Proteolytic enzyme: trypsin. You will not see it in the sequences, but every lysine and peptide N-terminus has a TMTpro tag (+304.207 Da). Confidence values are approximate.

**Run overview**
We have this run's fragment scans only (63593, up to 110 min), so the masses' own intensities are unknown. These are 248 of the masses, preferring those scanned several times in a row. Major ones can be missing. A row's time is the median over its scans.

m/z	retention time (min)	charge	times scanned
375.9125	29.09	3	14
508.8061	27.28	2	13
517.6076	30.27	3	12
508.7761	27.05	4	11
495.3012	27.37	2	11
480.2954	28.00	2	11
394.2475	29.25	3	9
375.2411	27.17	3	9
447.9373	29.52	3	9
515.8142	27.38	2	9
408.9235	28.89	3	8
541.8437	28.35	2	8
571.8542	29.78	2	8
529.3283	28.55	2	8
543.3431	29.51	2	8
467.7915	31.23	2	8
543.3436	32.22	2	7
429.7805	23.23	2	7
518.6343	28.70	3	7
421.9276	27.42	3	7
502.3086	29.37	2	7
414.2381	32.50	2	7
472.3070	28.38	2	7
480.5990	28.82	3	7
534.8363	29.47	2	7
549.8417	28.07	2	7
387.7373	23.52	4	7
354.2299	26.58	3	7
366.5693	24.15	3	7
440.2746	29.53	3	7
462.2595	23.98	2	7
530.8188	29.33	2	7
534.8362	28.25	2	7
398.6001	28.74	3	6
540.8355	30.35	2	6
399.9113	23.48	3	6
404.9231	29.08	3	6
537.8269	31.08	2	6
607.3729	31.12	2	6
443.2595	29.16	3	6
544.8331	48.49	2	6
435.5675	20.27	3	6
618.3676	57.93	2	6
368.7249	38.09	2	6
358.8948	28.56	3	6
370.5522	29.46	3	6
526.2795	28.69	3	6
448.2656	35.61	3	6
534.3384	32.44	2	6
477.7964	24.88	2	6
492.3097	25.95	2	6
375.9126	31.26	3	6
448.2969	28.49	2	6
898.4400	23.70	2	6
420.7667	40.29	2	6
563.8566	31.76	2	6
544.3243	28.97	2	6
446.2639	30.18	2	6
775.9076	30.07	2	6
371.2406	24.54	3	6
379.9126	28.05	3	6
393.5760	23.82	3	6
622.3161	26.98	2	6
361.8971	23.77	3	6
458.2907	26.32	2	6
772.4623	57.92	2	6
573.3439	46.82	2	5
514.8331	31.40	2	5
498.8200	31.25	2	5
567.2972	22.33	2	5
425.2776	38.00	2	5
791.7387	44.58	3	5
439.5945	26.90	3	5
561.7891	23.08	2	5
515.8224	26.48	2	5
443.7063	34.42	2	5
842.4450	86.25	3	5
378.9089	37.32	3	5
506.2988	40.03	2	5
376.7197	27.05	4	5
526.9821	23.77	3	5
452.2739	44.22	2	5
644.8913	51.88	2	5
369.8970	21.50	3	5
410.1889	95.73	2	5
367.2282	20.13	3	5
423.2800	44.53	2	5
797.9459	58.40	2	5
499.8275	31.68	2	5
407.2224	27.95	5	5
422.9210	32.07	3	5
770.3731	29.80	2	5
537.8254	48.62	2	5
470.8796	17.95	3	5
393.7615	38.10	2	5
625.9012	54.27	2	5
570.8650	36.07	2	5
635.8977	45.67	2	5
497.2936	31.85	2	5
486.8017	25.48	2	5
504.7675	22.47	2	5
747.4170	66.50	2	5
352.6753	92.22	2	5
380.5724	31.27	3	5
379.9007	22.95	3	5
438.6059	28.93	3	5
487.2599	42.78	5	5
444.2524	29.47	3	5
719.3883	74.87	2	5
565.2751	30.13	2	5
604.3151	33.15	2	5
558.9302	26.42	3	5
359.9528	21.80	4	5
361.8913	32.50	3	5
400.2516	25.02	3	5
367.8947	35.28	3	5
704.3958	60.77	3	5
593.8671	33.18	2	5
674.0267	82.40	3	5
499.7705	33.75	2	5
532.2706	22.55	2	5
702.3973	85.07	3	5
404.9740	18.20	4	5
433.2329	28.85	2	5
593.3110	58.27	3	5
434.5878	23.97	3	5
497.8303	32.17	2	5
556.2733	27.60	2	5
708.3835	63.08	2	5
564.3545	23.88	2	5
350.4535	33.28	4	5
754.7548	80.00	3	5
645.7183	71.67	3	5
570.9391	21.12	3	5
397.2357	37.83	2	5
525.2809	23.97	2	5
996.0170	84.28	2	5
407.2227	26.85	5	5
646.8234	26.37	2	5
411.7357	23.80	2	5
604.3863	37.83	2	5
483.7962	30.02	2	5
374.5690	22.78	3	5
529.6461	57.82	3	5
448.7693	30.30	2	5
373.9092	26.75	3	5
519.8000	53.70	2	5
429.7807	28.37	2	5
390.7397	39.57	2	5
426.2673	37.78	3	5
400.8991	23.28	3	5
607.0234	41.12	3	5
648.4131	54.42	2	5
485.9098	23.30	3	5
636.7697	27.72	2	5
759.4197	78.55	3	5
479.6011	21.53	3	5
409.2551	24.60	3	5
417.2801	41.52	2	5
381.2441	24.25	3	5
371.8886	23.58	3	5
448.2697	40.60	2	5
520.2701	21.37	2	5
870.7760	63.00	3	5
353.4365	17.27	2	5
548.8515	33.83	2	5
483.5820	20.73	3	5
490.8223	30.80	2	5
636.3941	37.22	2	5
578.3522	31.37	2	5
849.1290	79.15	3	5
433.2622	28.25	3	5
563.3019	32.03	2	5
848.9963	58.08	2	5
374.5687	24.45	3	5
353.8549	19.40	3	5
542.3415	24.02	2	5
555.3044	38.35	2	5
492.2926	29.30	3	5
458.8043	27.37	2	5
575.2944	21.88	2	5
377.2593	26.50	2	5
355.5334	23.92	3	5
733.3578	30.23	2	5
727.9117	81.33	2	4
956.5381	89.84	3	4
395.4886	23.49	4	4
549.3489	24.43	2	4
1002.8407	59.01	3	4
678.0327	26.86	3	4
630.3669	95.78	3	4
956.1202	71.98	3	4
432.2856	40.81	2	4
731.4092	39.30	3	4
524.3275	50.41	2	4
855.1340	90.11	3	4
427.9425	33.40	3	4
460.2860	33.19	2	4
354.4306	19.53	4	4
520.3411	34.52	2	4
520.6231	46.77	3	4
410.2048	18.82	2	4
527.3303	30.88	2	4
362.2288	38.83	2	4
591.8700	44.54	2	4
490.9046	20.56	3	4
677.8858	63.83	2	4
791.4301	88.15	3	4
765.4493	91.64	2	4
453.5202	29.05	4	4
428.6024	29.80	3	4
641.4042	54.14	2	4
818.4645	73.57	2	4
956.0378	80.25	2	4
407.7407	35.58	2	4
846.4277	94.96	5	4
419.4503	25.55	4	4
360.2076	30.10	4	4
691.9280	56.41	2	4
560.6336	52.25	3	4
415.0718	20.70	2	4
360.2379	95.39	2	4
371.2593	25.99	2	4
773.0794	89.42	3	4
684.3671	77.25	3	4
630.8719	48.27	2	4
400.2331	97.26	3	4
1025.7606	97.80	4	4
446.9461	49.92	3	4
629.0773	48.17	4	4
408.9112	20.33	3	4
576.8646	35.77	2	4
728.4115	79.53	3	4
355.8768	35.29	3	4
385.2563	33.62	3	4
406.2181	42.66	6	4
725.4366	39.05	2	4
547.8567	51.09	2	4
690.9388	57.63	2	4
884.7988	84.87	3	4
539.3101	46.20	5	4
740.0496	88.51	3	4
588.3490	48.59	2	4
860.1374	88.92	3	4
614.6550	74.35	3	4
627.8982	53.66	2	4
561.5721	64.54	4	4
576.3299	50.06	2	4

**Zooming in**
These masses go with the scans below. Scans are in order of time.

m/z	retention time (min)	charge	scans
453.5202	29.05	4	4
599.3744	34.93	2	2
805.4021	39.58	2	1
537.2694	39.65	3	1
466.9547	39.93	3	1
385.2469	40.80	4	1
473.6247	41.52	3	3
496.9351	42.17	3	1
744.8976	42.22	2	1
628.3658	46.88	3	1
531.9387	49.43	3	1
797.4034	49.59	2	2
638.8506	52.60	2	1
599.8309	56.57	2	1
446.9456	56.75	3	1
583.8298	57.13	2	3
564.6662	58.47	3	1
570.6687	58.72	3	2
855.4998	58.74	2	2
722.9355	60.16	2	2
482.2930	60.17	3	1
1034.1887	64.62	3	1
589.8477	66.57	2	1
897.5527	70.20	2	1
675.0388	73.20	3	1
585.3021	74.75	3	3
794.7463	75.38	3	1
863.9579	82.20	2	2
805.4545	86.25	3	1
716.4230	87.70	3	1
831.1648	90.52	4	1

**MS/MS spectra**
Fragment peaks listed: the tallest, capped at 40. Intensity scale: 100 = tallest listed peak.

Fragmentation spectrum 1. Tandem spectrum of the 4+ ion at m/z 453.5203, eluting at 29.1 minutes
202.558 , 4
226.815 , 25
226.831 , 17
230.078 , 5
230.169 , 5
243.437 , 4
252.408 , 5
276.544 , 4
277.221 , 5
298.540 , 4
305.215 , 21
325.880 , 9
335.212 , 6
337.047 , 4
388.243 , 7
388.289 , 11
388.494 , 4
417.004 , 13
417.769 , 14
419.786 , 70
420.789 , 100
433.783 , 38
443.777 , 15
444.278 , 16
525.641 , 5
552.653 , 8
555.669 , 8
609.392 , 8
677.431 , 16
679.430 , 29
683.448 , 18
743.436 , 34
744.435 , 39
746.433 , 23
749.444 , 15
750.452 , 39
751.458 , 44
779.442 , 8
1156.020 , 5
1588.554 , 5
Putative peptide: no reliable match

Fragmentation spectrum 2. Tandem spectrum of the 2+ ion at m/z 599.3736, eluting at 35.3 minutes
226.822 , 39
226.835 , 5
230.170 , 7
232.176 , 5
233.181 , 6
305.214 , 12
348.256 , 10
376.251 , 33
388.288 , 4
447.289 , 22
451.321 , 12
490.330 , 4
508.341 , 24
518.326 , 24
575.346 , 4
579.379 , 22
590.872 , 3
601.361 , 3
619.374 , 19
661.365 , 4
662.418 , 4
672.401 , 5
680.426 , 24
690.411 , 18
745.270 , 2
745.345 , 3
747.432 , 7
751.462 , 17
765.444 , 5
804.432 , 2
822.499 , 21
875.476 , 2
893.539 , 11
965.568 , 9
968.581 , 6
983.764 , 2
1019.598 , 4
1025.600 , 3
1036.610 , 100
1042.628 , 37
Putative peptide: AAATAGK (99%)
Ions assigned: 451.321: y1, 508.341: y2, 579.379: y3, 680.426: y4, 751.462: y5, 822.499: y6, 376.251: b1, 447.289: b2, 518.326: b3, 619.374: b4, 690.411: b5, 747.432: b6, 662.418: y4-18, 601.361: b4-18, 672.401: b5-18, 348.256: a1, 490.330: a3, 305.214: cleaved tag

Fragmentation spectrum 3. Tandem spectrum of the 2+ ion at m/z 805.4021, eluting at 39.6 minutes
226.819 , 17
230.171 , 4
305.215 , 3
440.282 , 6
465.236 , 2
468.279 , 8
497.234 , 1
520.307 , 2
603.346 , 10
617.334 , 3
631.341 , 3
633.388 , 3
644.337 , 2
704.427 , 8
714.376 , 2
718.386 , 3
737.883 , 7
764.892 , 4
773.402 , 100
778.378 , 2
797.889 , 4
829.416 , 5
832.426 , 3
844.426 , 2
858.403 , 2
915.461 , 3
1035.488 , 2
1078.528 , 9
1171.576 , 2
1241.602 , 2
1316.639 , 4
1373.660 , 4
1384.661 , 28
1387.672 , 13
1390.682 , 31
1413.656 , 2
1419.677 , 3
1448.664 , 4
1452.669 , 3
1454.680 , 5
Putative peptide: YYM[Oxidation]NTQNVTR (90%)
Ions assigned: 617.334: y5, 718.386: y6, 832.426: y7, 468.279: b1, 631.341: b2, 778.378: b3, 915.461: y8-64, 1078.528: y9-64, 714.376: b3-64, 1171.576: b7-64, 1316.639: b8-18, 440.282: a1, 603.346: a2, 773.402: p-64^2, 305.215: cleaved tag

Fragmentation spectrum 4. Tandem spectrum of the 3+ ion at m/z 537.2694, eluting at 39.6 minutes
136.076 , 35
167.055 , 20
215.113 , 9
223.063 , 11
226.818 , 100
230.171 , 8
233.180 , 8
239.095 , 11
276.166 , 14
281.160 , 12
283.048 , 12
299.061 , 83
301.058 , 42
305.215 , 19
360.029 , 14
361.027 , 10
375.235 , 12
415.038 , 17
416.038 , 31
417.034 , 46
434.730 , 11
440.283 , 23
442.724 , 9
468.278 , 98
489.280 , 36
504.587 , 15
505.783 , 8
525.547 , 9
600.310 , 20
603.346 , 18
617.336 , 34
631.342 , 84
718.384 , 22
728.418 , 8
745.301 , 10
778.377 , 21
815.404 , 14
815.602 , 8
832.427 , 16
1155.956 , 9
Same neutral mass as scan 3, in a different charge state and at about the same time. Recurring here: that scan's b1, b2, b3, y5, y6 and y7.
Putative peptide: YYM[Oxidation]NTQNVTR (99%)
Ions assigned: 276.166: y2, 375.235: y3, 489.280: y4, 617.336: y5, 718.384: y6, 832.427: y7, 468.278: b1, 631.342: b2, 778.377: b3, 600.310: y5-17, 815.404: y7-17, 440.283: a1, 603.346: a2, 136.076: Y immonium, 305.215: cleaved tag

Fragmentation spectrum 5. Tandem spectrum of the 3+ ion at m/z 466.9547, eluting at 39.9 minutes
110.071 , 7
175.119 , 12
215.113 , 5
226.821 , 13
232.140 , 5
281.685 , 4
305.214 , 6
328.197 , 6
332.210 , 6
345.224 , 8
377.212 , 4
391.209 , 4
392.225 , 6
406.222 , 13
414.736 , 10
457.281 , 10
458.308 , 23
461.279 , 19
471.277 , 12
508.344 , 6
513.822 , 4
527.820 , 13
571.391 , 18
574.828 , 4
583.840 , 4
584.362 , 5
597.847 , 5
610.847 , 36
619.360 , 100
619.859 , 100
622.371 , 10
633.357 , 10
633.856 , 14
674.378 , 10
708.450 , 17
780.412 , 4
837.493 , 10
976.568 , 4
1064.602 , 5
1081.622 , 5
Putative peptide: TREHILLGR (99%)
Ions assigned: 175.119: y1, 232.140: y2, 345.224: y3, 458.308: y4, 571.391: y5, 708.450: y6, 837.493: y7, 281.685: b2^2, 414.736: b4^2, 471.277: b5^2, 527.820: b6^2, 584.362: b7^2, 215.113: y2-17, 328.197: y3-17, 976.568: y8-17, 674.378: b3-17, 406.222: b4-17^2, 461.279: p-17^3, 110.071: H immonium, 305.214: cleaved tag

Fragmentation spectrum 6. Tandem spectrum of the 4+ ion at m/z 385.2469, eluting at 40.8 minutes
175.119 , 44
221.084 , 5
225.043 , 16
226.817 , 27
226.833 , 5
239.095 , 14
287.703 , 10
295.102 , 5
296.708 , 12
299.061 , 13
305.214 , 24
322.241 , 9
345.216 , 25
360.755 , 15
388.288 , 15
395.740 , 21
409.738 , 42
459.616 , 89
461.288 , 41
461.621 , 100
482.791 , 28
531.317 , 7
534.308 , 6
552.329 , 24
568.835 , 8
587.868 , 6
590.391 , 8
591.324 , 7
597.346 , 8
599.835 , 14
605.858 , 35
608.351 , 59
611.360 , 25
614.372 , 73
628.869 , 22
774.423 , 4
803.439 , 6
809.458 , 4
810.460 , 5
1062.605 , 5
Putative peptide: IRDEIKR (65%)
Ions assigned: 175.119: y1, 360.755: y3^2, 482.791: y5^2, 287.703: b2^2, 345.216: b3^2, 409.738: b4^2, 590.391: y2-17, 552.329: y6-17^2, 305.214: cleaved tag

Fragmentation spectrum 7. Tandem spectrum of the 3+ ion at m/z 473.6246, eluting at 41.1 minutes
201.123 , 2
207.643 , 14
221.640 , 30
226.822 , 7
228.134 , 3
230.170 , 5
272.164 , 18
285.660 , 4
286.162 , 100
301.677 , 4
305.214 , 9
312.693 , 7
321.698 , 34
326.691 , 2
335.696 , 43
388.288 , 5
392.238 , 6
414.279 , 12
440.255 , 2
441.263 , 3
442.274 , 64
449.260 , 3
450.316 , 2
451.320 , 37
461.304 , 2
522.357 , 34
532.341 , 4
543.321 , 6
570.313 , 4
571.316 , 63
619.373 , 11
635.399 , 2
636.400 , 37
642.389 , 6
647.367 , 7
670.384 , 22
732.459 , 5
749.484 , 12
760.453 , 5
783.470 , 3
Putative peptide: HEVLNAK (99%)
Ions assigned: 451.320: y1, 522.357: y2, 636.400: y3, 749.484: y4, 442.274: b1, 221.640: b1^2, 571.316: b2, 286.162: b2^2, 670.384: b3, 335.696: b3^2, 783.470: b4, 392.238: b4^2, 449.260: b5^2, 619.373: y3-17, 732.459: y4-17, 326.691: b3-18^2, 440.255: b5-18^2, 414.279: a1, 543.321: a2, 642.389: a3, 228.134: int. LN, 305.214: cleaved tag

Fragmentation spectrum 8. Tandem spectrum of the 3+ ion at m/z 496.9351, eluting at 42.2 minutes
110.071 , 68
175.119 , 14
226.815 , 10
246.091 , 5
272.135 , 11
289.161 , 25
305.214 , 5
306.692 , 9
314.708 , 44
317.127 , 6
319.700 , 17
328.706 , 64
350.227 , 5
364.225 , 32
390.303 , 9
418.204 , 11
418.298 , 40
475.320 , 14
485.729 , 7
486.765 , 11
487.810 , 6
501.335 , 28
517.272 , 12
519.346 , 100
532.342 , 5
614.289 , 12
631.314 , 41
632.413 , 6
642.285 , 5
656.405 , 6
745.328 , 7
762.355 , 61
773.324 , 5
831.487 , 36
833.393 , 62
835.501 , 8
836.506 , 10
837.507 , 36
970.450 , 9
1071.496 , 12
Putative peptide: ITHAMNVENR (99%)
Ions assigned: 175.119: y1, 289.161: y2, 418.204: y3, 517.272: y4, 631.314: y5, 762.355: y6, 833.393: y7, 970.450: y8, 485.729: y8^2, 1071.496: y9, 418.298: b1, 519.346: b2, 656.405: b3, 328.706: b3^2, 364.225: b4^2, 486.765: b6^2, 272.135: y2-17, 614.289: y5-17, 745.328: y6-17, 501.335: b2-18, 319.700: b3-18^2, 390.303: a1, 246.091: int. MN, 317.127: int. AMN, 110.071: H immonium, 305.214: cleaved tag

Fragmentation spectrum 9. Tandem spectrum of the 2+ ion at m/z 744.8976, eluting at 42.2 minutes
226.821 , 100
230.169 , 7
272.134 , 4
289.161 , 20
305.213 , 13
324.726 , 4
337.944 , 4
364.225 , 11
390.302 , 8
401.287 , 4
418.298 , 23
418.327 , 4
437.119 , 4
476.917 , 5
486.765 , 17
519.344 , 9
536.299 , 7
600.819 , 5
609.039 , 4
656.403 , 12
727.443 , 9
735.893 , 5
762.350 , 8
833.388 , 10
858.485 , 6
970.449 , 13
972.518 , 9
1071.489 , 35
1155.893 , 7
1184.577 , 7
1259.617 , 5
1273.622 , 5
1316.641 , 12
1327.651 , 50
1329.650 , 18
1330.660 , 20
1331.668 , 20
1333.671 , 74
Same neutral mass as scan 8, at another charge and at about the same time. The peaks in common include that scan's b2, b3, b6^2, y2, y6, y7, y8 and y9.
Putative peptide: ITHAMNVENR (99%)
Ions assigned: 289.161: y2, 762.350: y6, 833.388: y7, 970.449: y8, 1071.489: y9, 418.298: b1, 519.344: b2, 656.403: b3, 727.443: b4, 858.485: b5, 972.518: b6, 486.765: b6^2, 536.299: b7^2, 600.819: b8^2, 272.134: y2-17, 390.302: a1, 735.893: p-18^2, 305.213: cleaved tag

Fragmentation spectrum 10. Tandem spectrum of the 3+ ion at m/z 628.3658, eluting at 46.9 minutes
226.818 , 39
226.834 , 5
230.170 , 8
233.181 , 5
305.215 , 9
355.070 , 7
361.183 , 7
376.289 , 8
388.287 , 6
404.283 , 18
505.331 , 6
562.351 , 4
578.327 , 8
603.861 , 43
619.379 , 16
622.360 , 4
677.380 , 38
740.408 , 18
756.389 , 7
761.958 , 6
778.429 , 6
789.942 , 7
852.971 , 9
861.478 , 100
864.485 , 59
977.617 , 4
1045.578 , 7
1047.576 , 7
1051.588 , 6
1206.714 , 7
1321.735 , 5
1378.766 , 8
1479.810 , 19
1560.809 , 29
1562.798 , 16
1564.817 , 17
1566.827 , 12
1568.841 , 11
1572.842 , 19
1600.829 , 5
Putative peptide: VTGDTQALKGER (99%)
Ions assigned: 361.183: y3, 1206.714: y8, 603.861: y8^2, 1321.735: y9, 1378.766: y10, 1479.810: y11, 740.408: y11^2, 404.283: b1, 505.331: b2, 562.351: b3, 677.380: b4, 778.429: b5, 761.958: b9^2, 376.289: a1, 622.360: p-18^3, 305.215: cleaved tag

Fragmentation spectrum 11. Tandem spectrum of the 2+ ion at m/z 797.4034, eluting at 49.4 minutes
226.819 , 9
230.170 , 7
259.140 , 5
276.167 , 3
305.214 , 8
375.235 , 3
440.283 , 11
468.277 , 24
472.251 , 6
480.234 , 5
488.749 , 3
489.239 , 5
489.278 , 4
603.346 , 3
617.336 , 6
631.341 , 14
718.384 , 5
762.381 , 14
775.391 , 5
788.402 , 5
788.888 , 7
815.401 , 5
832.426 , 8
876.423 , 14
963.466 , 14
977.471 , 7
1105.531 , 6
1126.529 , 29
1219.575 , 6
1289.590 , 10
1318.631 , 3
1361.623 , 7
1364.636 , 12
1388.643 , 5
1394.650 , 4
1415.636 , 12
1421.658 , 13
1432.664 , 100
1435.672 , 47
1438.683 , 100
Relative to scan 4, the neutral mass is about 15.99 Da lighter. Recurring here: scan 4's b1, b2, y2, y3, y4, y5, y6 and y7. Moved by the same mass: that scan's b3 to 762.381.
Putative peptide: YYMNTQNVTR (99%)
Ions assigned: 276.167: y2, 375.235: y3, 489.278: y4, 617.336: y5, 718.384: y6, 832.426: y7, 963.466: y8, 1126.529: y9, 468.277: b1, 631.341: b2, 762.381: b3, 876.423: b4, 977.471: b5, 1105.531: b6, 1219.575: b7, 1318.631: b8, 259.140: y2-17, 472.251: y4-17, 815.401: y7-17, 440.283: a1, 603.346: a2, 788.402: p-18^2, 788.888: p-17^2, 305.214: cleaved tag

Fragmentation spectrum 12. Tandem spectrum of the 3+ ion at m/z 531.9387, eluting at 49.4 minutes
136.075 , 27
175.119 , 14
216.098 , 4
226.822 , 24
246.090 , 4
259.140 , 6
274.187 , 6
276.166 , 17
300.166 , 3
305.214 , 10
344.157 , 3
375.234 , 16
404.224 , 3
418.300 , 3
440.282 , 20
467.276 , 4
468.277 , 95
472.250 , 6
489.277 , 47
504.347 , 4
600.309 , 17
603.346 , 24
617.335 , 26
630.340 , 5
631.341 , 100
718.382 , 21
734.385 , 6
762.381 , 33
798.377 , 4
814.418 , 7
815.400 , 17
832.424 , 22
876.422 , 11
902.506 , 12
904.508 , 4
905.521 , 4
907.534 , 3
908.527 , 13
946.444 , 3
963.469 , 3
The same neutral mass as scan 11, in a different charge state and at about the same time. Recurring here: scan 11's b4, y2, y3, y4, y5, y6, y7 and y8.
Putative peptide: YYMNTQNVTR (99%)
Ions assigned: 175.119: y1, 276.166: y2, 375.234: y3, 489.277: y4, 617.335: y5, 718.382: y6, 832.424: y7, 963.469: y8, 468.277: b1, 631.341: b2, 762.381: b3, 876.422: b4, 259.140: y2-17, 472.250: y4-17, 600.309: y5-17, 300.166: y5-18^2, 814.418: y7-18, 815.400: y7-17, 946.444: y8-17, 440.282: a1, 603.346: a2, 734.385: a3, 216.098: int. NT, 246.090: int. MN, 344.157: int. NTQ, 136.075: Y immonium, 305.214: cleaved tag

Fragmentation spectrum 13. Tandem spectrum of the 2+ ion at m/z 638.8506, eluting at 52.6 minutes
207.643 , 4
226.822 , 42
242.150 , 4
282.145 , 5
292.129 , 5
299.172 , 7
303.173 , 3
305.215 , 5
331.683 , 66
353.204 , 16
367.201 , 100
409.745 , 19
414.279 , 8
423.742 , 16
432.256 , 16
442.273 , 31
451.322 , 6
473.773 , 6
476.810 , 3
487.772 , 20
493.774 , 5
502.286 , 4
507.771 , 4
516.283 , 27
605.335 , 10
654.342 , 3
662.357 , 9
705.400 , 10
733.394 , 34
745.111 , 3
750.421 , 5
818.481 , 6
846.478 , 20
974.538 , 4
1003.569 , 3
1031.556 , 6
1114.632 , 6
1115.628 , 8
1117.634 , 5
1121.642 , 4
Putative peptide: HYGALQGLN (99%)
Ions assigned: 442.273: b1, 605.335: b2, 662.357: b3, 733.394: b4, 367.201: b4^2, 846.478: b5, 423.742: b5^2, 974.538: b6, 487.772: b6^2, 1031.556: b7, 516.283: b7^2, 507.771: b7-17^2, 414.279: a1, 705.400: a4, 818.481: a5, 1003.569: a7, 242.150: int. LQ, 292.129: int. YGA, 299.172: int. LQG, 305.215: cleaved tag

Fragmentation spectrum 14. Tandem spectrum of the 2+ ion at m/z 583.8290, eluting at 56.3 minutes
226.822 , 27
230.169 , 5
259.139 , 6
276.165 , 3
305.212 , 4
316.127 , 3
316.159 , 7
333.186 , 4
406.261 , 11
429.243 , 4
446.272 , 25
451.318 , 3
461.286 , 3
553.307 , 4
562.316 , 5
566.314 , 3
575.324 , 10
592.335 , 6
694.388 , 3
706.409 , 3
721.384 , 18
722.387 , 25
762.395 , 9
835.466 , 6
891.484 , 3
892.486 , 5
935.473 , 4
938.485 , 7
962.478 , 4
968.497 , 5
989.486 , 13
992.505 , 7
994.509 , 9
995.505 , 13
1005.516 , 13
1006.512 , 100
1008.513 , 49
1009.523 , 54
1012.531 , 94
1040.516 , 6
Putative peptide: TWELGTR (99%)
Ions assigned: 276.165: y2, 333.186: y3, 446.272: y4, 575.324: y5, 406.261: b1, 592.335: b2, 721.384: b3, 891.484: b5, 259.139: y2-17, 316.159: y3-17, 429.243: y4-17, 305.212: cleaved tag

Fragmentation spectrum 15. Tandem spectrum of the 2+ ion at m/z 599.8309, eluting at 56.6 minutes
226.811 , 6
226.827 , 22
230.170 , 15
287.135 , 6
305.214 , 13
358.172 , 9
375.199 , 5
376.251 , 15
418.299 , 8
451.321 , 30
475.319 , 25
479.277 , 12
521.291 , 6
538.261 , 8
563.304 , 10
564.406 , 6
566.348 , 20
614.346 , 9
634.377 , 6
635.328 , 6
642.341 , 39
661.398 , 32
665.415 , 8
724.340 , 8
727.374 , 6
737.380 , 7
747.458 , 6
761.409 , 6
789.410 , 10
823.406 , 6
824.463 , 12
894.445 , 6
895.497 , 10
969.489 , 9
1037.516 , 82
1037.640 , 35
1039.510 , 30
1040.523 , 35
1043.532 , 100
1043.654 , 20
Putative peptide: AVWYAER (99%)
Ions assigned: 375.199: y3, 538.261: y4, 724.340: y5, 823.406: y6, 376.251: b1, 475.319: b2, 661.398: b3, 824.463: b4, 895.497: b5, 287.135: y2-17, 358.172: y3-17, 305.214: cleaved tag

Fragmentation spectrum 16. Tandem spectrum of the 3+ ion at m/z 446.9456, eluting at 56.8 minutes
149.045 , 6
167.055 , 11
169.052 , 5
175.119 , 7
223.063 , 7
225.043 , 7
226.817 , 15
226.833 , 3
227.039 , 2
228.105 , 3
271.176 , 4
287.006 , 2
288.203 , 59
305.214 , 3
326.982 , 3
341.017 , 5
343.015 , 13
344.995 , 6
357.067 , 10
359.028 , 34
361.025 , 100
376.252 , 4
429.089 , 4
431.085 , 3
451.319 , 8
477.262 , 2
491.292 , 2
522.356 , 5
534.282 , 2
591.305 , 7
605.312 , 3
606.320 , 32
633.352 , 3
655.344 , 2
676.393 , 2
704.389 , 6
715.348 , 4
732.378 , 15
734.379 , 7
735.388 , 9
Putative peptide: AEQALAK (65%)
Ions assigned: 451.319: y1, 522.356: y2, 376.252: b1, 633.352: b3, 704.389: b4, 676.393: a4, 305.214: cleaved tag

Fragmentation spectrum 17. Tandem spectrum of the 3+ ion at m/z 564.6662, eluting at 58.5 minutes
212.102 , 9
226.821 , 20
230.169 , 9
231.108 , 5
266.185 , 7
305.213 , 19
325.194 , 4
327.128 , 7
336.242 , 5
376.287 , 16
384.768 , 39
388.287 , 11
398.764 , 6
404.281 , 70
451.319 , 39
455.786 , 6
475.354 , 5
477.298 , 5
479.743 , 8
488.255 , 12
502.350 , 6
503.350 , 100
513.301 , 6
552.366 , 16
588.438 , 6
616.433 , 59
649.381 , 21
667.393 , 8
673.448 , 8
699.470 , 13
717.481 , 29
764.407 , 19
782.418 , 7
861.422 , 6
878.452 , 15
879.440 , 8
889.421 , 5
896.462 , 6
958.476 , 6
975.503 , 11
Putative peptide: unknown

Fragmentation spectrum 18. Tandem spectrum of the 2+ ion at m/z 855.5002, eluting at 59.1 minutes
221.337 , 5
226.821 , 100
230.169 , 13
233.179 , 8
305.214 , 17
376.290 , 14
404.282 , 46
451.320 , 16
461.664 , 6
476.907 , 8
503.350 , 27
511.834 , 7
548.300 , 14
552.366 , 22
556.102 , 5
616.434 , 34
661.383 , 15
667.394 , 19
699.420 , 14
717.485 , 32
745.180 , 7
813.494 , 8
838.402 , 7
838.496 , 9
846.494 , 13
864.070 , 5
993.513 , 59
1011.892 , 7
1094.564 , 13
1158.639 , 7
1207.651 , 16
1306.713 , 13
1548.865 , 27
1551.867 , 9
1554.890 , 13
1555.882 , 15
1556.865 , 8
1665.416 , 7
Putative peptide: VVLTPNDDTK (99%)
Ions assigned: 451.320: y1, 552.366: y2, 667.394: y3, 993.513: y6, 1094.564: y7, 1207.651: y8, 1306.713: y9, 404.282: b1, 503.350: b2, 616.434: b3, 717.485: b4, 1158.639: b8, 376.290: a1, 846.494: p-18^2, 305.214: cleaved tag

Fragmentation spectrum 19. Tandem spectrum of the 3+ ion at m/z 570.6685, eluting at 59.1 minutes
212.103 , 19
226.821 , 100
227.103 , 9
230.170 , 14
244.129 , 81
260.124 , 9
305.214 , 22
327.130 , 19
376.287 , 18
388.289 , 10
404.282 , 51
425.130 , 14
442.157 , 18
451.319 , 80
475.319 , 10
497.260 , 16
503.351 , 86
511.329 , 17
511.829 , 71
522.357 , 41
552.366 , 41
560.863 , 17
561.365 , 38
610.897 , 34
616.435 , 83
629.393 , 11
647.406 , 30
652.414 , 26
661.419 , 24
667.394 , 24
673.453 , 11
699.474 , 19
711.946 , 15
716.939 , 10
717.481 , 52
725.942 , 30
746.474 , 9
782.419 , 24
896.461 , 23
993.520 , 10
Same neutral mass as scan 18, in a different charge state and at about the same time. Shared peaks include scan 18's b1, b2, b3, b4, y1, y2, y3 and y6.
Putative peptide: VVLTPNDDTK (99%)
Ions assigned: 451.319: y1, 552.366: y2, 667.394: y3, 782.419: y4, 896.461: y5, 993.520: y6, 497.260: y6^2, 404.282: b1, 503.351: b2, 616.435: b3, 717.481: b4, 699.474: b4-18, 376.287: a1, 212.103: int. PN, 327.130: int. PND, 442.157: int. PNDD, 305.214: cleaved tag

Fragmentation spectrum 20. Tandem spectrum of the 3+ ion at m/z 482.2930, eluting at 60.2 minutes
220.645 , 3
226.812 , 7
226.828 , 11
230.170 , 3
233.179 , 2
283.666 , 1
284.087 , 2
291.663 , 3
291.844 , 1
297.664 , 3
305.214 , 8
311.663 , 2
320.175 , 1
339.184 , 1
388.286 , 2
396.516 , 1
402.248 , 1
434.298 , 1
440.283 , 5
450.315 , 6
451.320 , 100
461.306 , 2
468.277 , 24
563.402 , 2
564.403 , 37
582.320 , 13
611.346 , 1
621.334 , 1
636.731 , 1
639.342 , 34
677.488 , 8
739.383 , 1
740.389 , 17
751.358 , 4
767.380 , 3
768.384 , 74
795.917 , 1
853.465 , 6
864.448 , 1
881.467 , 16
Putative peptide: YNGELIK (99%)
Ions assigned: 451.320: y1, 564.403: y2, 677.488: y3, 468.277: b1, 582.320: b2, 639.342: b3, 768.384: b4, 881.467: b5, 621.334: b3-18, 751.358: b4-17, 864.448: b5-17, 440.283: a1, 611.346: a3, 740.389: a4, 305.214: cleaved tag

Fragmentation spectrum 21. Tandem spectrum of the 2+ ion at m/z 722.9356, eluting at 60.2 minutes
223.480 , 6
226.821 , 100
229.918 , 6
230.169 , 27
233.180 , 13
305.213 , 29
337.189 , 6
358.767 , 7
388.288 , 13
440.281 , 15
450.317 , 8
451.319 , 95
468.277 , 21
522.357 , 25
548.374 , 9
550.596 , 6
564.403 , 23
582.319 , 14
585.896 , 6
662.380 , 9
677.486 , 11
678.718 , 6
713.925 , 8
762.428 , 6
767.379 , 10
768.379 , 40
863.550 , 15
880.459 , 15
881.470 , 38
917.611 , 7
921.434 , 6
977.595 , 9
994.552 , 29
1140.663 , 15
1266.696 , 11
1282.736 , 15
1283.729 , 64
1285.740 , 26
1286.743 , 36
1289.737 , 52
Same neutral mass as scan 20, in a different charge state and at about the same time. Recurring here: scan 20's b1, b2, b4, b5, y1, y2 and y3.
Putative peptide: YNGELIK (98%)
Ions assigned: 451.319: y1, 564.403: y2, 677.486: y3, 863.550: y5, 977.595: y6, 468.277: b1, 582.319: b2, 768.379: b4, 881.470: b5, 994.552: b6, 440.281: a1, 713.925: p-18^2, 305.213: cleaved tag

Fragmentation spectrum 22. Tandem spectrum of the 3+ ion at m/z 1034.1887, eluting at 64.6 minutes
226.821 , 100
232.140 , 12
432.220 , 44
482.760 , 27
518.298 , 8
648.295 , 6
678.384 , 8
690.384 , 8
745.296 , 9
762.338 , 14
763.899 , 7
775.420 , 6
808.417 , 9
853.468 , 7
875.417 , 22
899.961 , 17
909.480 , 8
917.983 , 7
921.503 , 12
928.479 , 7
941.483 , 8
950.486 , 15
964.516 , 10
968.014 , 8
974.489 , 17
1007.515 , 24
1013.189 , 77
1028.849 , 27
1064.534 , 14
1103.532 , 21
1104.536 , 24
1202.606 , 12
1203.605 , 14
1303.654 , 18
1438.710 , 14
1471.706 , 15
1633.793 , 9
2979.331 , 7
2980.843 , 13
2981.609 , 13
Putative peptide: AYRPGDVLTTM[Oxidation]SGQTVEVLNTDAEGR (90%)
Ions assigned: 232.140: y2, 432.220: y4, 648.295: y6, 762.338: y7, 875.417: y8, 974.489: y9, 1103.532: y10, 1202.606: y11, 1303.654: y12, 964.516: b6, 482.760: b6^2, 1471.706: y14-17, 678.384: b3-17, 1104.536: y10 M+1, 1203.605: y11 M+1

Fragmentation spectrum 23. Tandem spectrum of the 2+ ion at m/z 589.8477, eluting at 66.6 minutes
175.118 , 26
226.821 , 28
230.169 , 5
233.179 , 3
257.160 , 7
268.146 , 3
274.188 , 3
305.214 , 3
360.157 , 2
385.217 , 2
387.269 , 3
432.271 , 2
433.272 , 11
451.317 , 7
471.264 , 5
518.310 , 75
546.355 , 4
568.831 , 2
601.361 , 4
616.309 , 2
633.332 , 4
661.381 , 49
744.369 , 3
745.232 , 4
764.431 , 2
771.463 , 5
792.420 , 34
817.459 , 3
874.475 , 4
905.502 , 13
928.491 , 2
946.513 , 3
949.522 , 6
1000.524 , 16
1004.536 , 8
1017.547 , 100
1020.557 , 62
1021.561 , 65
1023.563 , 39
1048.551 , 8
Putative peptide: GAIDMIVR (99%)
Ions assigned: 175.118: y1, 274.188: y2, 387.269: y3, 518.310: y4, 633.332: y5, 817.459: y7, 433.272: b2, 546.355: b3, 661.381: b4, 792.420: b5, 905.502: b6, 257.160: y2-17, 616.309: y5-17, 764.431: a5, 360.157: int. IDM, 305.214: cleaved tag

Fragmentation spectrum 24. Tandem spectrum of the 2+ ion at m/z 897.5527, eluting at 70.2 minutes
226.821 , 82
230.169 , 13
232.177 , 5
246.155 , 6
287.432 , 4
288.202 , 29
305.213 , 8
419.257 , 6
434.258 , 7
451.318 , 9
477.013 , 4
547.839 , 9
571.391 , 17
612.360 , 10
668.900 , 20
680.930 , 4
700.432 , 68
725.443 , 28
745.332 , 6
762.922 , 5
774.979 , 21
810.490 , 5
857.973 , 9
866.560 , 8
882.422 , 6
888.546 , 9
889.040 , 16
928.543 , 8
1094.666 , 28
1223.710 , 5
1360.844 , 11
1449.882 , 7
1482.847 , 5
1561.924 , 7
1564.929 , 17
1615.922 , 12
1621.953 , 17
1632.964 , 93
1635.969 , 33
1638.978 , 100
Putative peptide: EKLDELIVAR (99%)
Ions assigned: 246.155: y2, 571.391: y5, 700.432: y6, 928.543: y8, 1360.844: y9, 680.930: y9^2, 434.258: b1, 866.560: b2, 1094.666: b4, 1223.710: b5, 612.360: b5^2, 668.900: b6^2, 1449.882: b7, 725.443: b7^2, 774.979: b8^2, 810.490: b9^2, 888.546: p-18^2, 889.040: p-17^2, 305.213: cleaved tag

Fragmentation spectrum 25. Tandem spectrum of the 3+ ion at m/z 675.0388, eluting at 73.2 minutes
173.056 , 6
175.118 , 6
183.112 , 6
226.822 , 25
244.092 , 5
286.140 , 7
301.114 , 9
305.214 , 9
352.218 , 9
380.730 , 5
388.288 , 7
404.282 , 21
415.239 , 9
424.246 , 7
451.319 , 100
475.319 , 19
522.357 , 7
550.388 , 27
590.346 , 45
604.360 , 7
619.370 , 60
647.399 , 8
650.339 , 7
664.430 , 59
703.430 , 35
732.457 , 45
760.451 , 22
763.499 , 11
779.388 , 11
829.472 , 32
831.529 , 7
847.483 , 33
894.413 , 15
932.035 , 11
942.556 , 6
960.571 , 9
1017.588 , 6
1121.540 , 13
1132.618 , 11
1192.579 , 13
Putative peptide: SLNLVAGGLDESSSTIR (99%)
Ions assigned: 175.118: y1, 650.339: y6, 779.388: y7, 894.413: y8, 1121.540: y11, 1192.579: y12, 619.370: b3, 732.457: b4, 831.529: b5, 942.556: b7-17, 286.140: int. GLD, 305.214: cleaved tag

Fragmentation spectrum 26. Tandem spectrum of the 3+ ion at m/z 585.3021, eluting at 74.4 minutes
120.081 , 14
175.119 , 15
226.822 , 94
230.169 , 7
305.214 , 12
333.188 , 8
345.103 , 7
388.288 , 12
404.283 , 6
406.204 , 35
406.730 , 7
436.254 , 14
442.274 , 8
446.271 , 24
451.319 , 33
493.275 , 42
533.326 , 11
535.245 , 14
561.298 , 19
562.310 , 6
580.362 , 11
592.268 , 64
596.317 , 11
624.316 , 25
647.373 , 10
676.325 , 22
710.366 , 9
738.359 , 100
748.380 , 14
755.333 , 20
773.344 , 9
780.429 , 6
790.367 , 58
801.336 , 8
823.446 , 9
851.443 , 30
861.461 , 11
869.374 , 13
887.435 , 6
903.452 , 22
Putative peptide: MGMNIINDDITGR (99%)
Ions assigned: 175.119: y1, 333.188: y3, 446.271: y4, 561.298: y5, 676.325: y6, 790.367: y7, 903.452: y8, 436.254: b1, 493.275: b2, 624.316: b3, 738.359: b4, 851.443: b5, 773.344: y7-17, 596.317: a3, 710.366: a4, 823.446: a5, 345.103: int. NDD, 305.214: cleaved tag

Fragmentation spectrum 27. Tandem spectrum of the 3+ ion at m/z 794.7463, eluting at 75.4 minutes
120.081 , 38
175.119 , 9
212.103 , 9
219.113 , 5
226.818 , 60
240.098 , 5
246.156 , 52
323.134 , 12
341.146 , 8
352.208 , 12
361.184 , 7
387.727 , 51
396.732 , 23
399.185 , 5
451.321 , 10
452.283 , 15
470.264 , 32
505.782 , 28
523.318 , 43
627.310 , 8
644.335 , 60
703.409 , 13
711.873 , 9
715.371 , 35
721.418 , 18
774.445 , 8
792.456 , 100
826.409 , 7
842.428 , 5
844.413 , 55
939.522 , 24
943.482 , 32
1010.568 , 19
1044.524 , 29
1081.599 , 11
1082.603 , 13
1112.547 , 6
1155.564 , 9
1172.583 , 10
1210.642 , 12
Putative peptide: FAPTAFAAEQTVEAPSVDAR (99%)
Ions assigned: 175.119: y1, 246.156: y2, 361.184: y3, 644.335: y6, 715.371: y7, 844.413: y8, 943.482: y9, 1044.524: y10, 1172.583: y11, 452.283: b1, 523.318: b2, 721.418: b4, 792.456: b5, 939.522: b6, 1010.568: b7, 1081.599: b8, 1210.642: b9, 627.310: y6-17, 826.409: y8-18, 1155.564: y11-17, 703.409: b4-18, 774.445: b5-18, 219.113: int. AF, 399.185: int. PSVD, 120.081: F immonium, 1082.603: b8 M+1

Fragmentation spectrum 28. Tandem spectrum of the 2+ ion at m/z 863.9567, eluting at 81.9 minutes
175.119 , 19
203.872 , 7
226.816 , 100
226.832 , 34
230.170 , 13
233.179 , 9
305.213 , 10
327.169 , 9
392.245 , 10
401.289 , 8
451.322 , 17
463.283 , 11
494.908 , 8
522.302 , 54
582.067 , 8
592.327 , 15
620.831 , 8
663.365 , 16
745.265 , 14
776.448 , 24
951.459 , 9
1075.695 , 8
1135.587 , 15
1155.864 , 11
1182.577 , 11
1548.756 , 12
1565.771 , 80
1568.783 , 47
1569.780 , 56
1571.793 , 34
Putative peptide: SAEALQWDLSFR (99%)
Ions assigned: 175.119: y1, 522.302: y4, 951.459: y7, 1135.587: y9, 392.245: b1, 463.283: b2, 592.327: b3, 663.365: b4, 776.448: b5, 305.213: cleaved tag

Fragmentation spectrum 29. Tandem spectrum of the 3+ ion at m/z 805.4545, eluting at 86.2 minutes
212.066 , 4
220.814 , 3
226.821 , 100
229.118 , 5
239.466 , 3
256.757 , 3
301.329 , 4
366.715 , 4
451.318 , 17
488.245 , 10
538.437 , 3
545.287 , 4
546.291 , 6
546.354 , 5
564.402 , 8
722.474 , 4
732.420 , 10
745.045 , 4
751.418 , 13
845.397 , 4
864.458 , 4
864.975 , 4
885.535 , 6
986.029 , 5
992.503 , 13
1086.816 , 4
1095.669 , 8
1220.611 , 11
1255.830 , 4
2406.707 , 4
Putative peptide: LQGEMEVEVPIYSAIK (99%)
Ions assigned: 451.318: y1, 564.402: y2, 722.474: y4, 885.535: y5, 1095.669: y7, 546.354: b2, 732.420: b4, 992.503: b6, 1220.611: b8

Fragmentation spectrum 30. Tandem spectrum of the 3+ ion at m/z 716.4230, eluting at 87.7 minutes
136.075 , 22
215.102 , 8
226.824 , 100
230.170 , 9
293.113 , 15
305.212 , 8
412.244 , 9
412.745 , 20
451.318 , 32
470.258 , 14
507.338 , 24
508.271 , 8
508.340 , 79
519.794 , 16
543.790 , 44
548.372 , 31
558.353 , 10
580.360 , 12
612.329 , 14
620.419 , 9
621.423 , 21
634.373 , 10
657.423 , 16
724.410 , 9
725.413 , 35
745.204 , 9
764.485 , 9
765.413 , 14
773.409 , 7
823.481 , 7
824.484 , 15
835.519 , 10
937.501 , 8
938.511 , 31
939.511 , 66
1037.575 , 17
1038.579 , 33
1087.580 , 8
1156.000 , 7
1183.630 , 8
Putative peptide: GPVVDENALIAALQ[Deamidated]K (90%)
Ions assigned: 451.318: y1, 580.360: y2, 764.485: y4, 835.519: y5, 558.353: b3, 657.423: b4, 305.212: cleaved tag

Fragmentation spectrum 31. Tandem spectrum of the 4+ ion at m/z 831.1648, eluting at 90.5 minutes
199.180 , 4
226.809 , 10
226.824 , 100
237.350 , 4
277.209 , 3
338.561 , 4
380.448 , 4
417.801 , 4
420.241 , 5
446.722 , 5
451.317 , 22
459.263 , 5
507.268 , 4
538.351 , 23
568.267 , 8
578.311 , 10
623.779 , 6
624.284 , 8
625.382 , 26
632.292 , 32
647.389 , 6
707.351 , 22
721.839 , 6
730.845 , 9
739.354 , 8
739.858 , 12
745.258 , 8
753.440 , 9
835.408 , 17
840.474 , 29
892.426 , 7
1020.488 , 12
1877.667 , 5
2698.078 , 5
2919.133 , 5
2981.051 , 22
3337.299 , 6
Putative peptide: DSAEQGQNEITMLISSMNDISQSSK (99%)
Ions assigned: 451.317: y1, 538.351: y2, 625.382: y3, 753.440: y4, 840.474: y5, 420.241: b1, 507.268: b2, 578.311: b3, 707.351: b4, 835.408: b5, 892.426: b6, 1020.488: b7, 459.263: int. ITML

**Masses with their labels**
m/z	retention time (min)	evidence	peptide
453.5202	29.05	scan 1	unknown
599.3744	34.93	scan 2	AAATAGK
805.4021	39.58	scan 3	YYM[Oxidation]NTQNVTR
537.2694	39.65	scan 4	YYM[Oxidation]NTQNVTR
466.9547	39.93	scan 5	TREHILLGR
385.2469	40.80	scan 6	IRDEIKR (uncertain)
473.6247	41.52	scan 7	HEVLNAK
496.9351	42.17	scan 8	ITHAMNVENR
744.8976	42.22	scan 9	ITHAMNVENR
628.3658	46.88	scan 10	VTGDTQALKGER
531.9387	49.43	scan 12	YYMNTQNVTR
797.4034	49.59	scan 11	YYMNTQNVTR
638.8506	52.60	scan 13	HYGALQGLN
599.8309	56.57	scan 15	AVWYAER
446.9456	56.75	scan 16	AEQALAK (uncertain)
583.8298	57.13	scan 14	TWELGTR
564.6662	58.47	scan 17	unknown
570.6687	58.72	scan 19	VVLTPNDDTK
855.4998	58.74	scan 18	VVLTPNDDTK
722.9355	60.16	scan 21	YNGELIK
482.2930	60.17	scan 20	YNGELIK
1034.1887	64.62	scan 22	AYRPGDVLTTM[Oxidation]SGQTVEVLNTDAEGR
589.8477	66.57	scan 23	GAIDMIVR
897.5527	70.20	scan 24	EKLDELIVAR
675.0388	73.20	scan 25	SLNLVAGGLDESSSTIR
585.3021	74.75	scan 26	MGMNIINDDITGR
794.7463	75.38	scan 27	FAPTAFAAEQTVEAPSVDAR
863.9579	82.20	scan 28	SAEALQWDLSFR
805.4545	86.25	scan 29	LQGEMEVEVPIYSAIK
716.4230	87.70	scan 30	GPVVDENALIAALQ[Deamidated]K
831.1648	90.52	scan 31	DSAEQGQNEITMLISSMNDISQSSK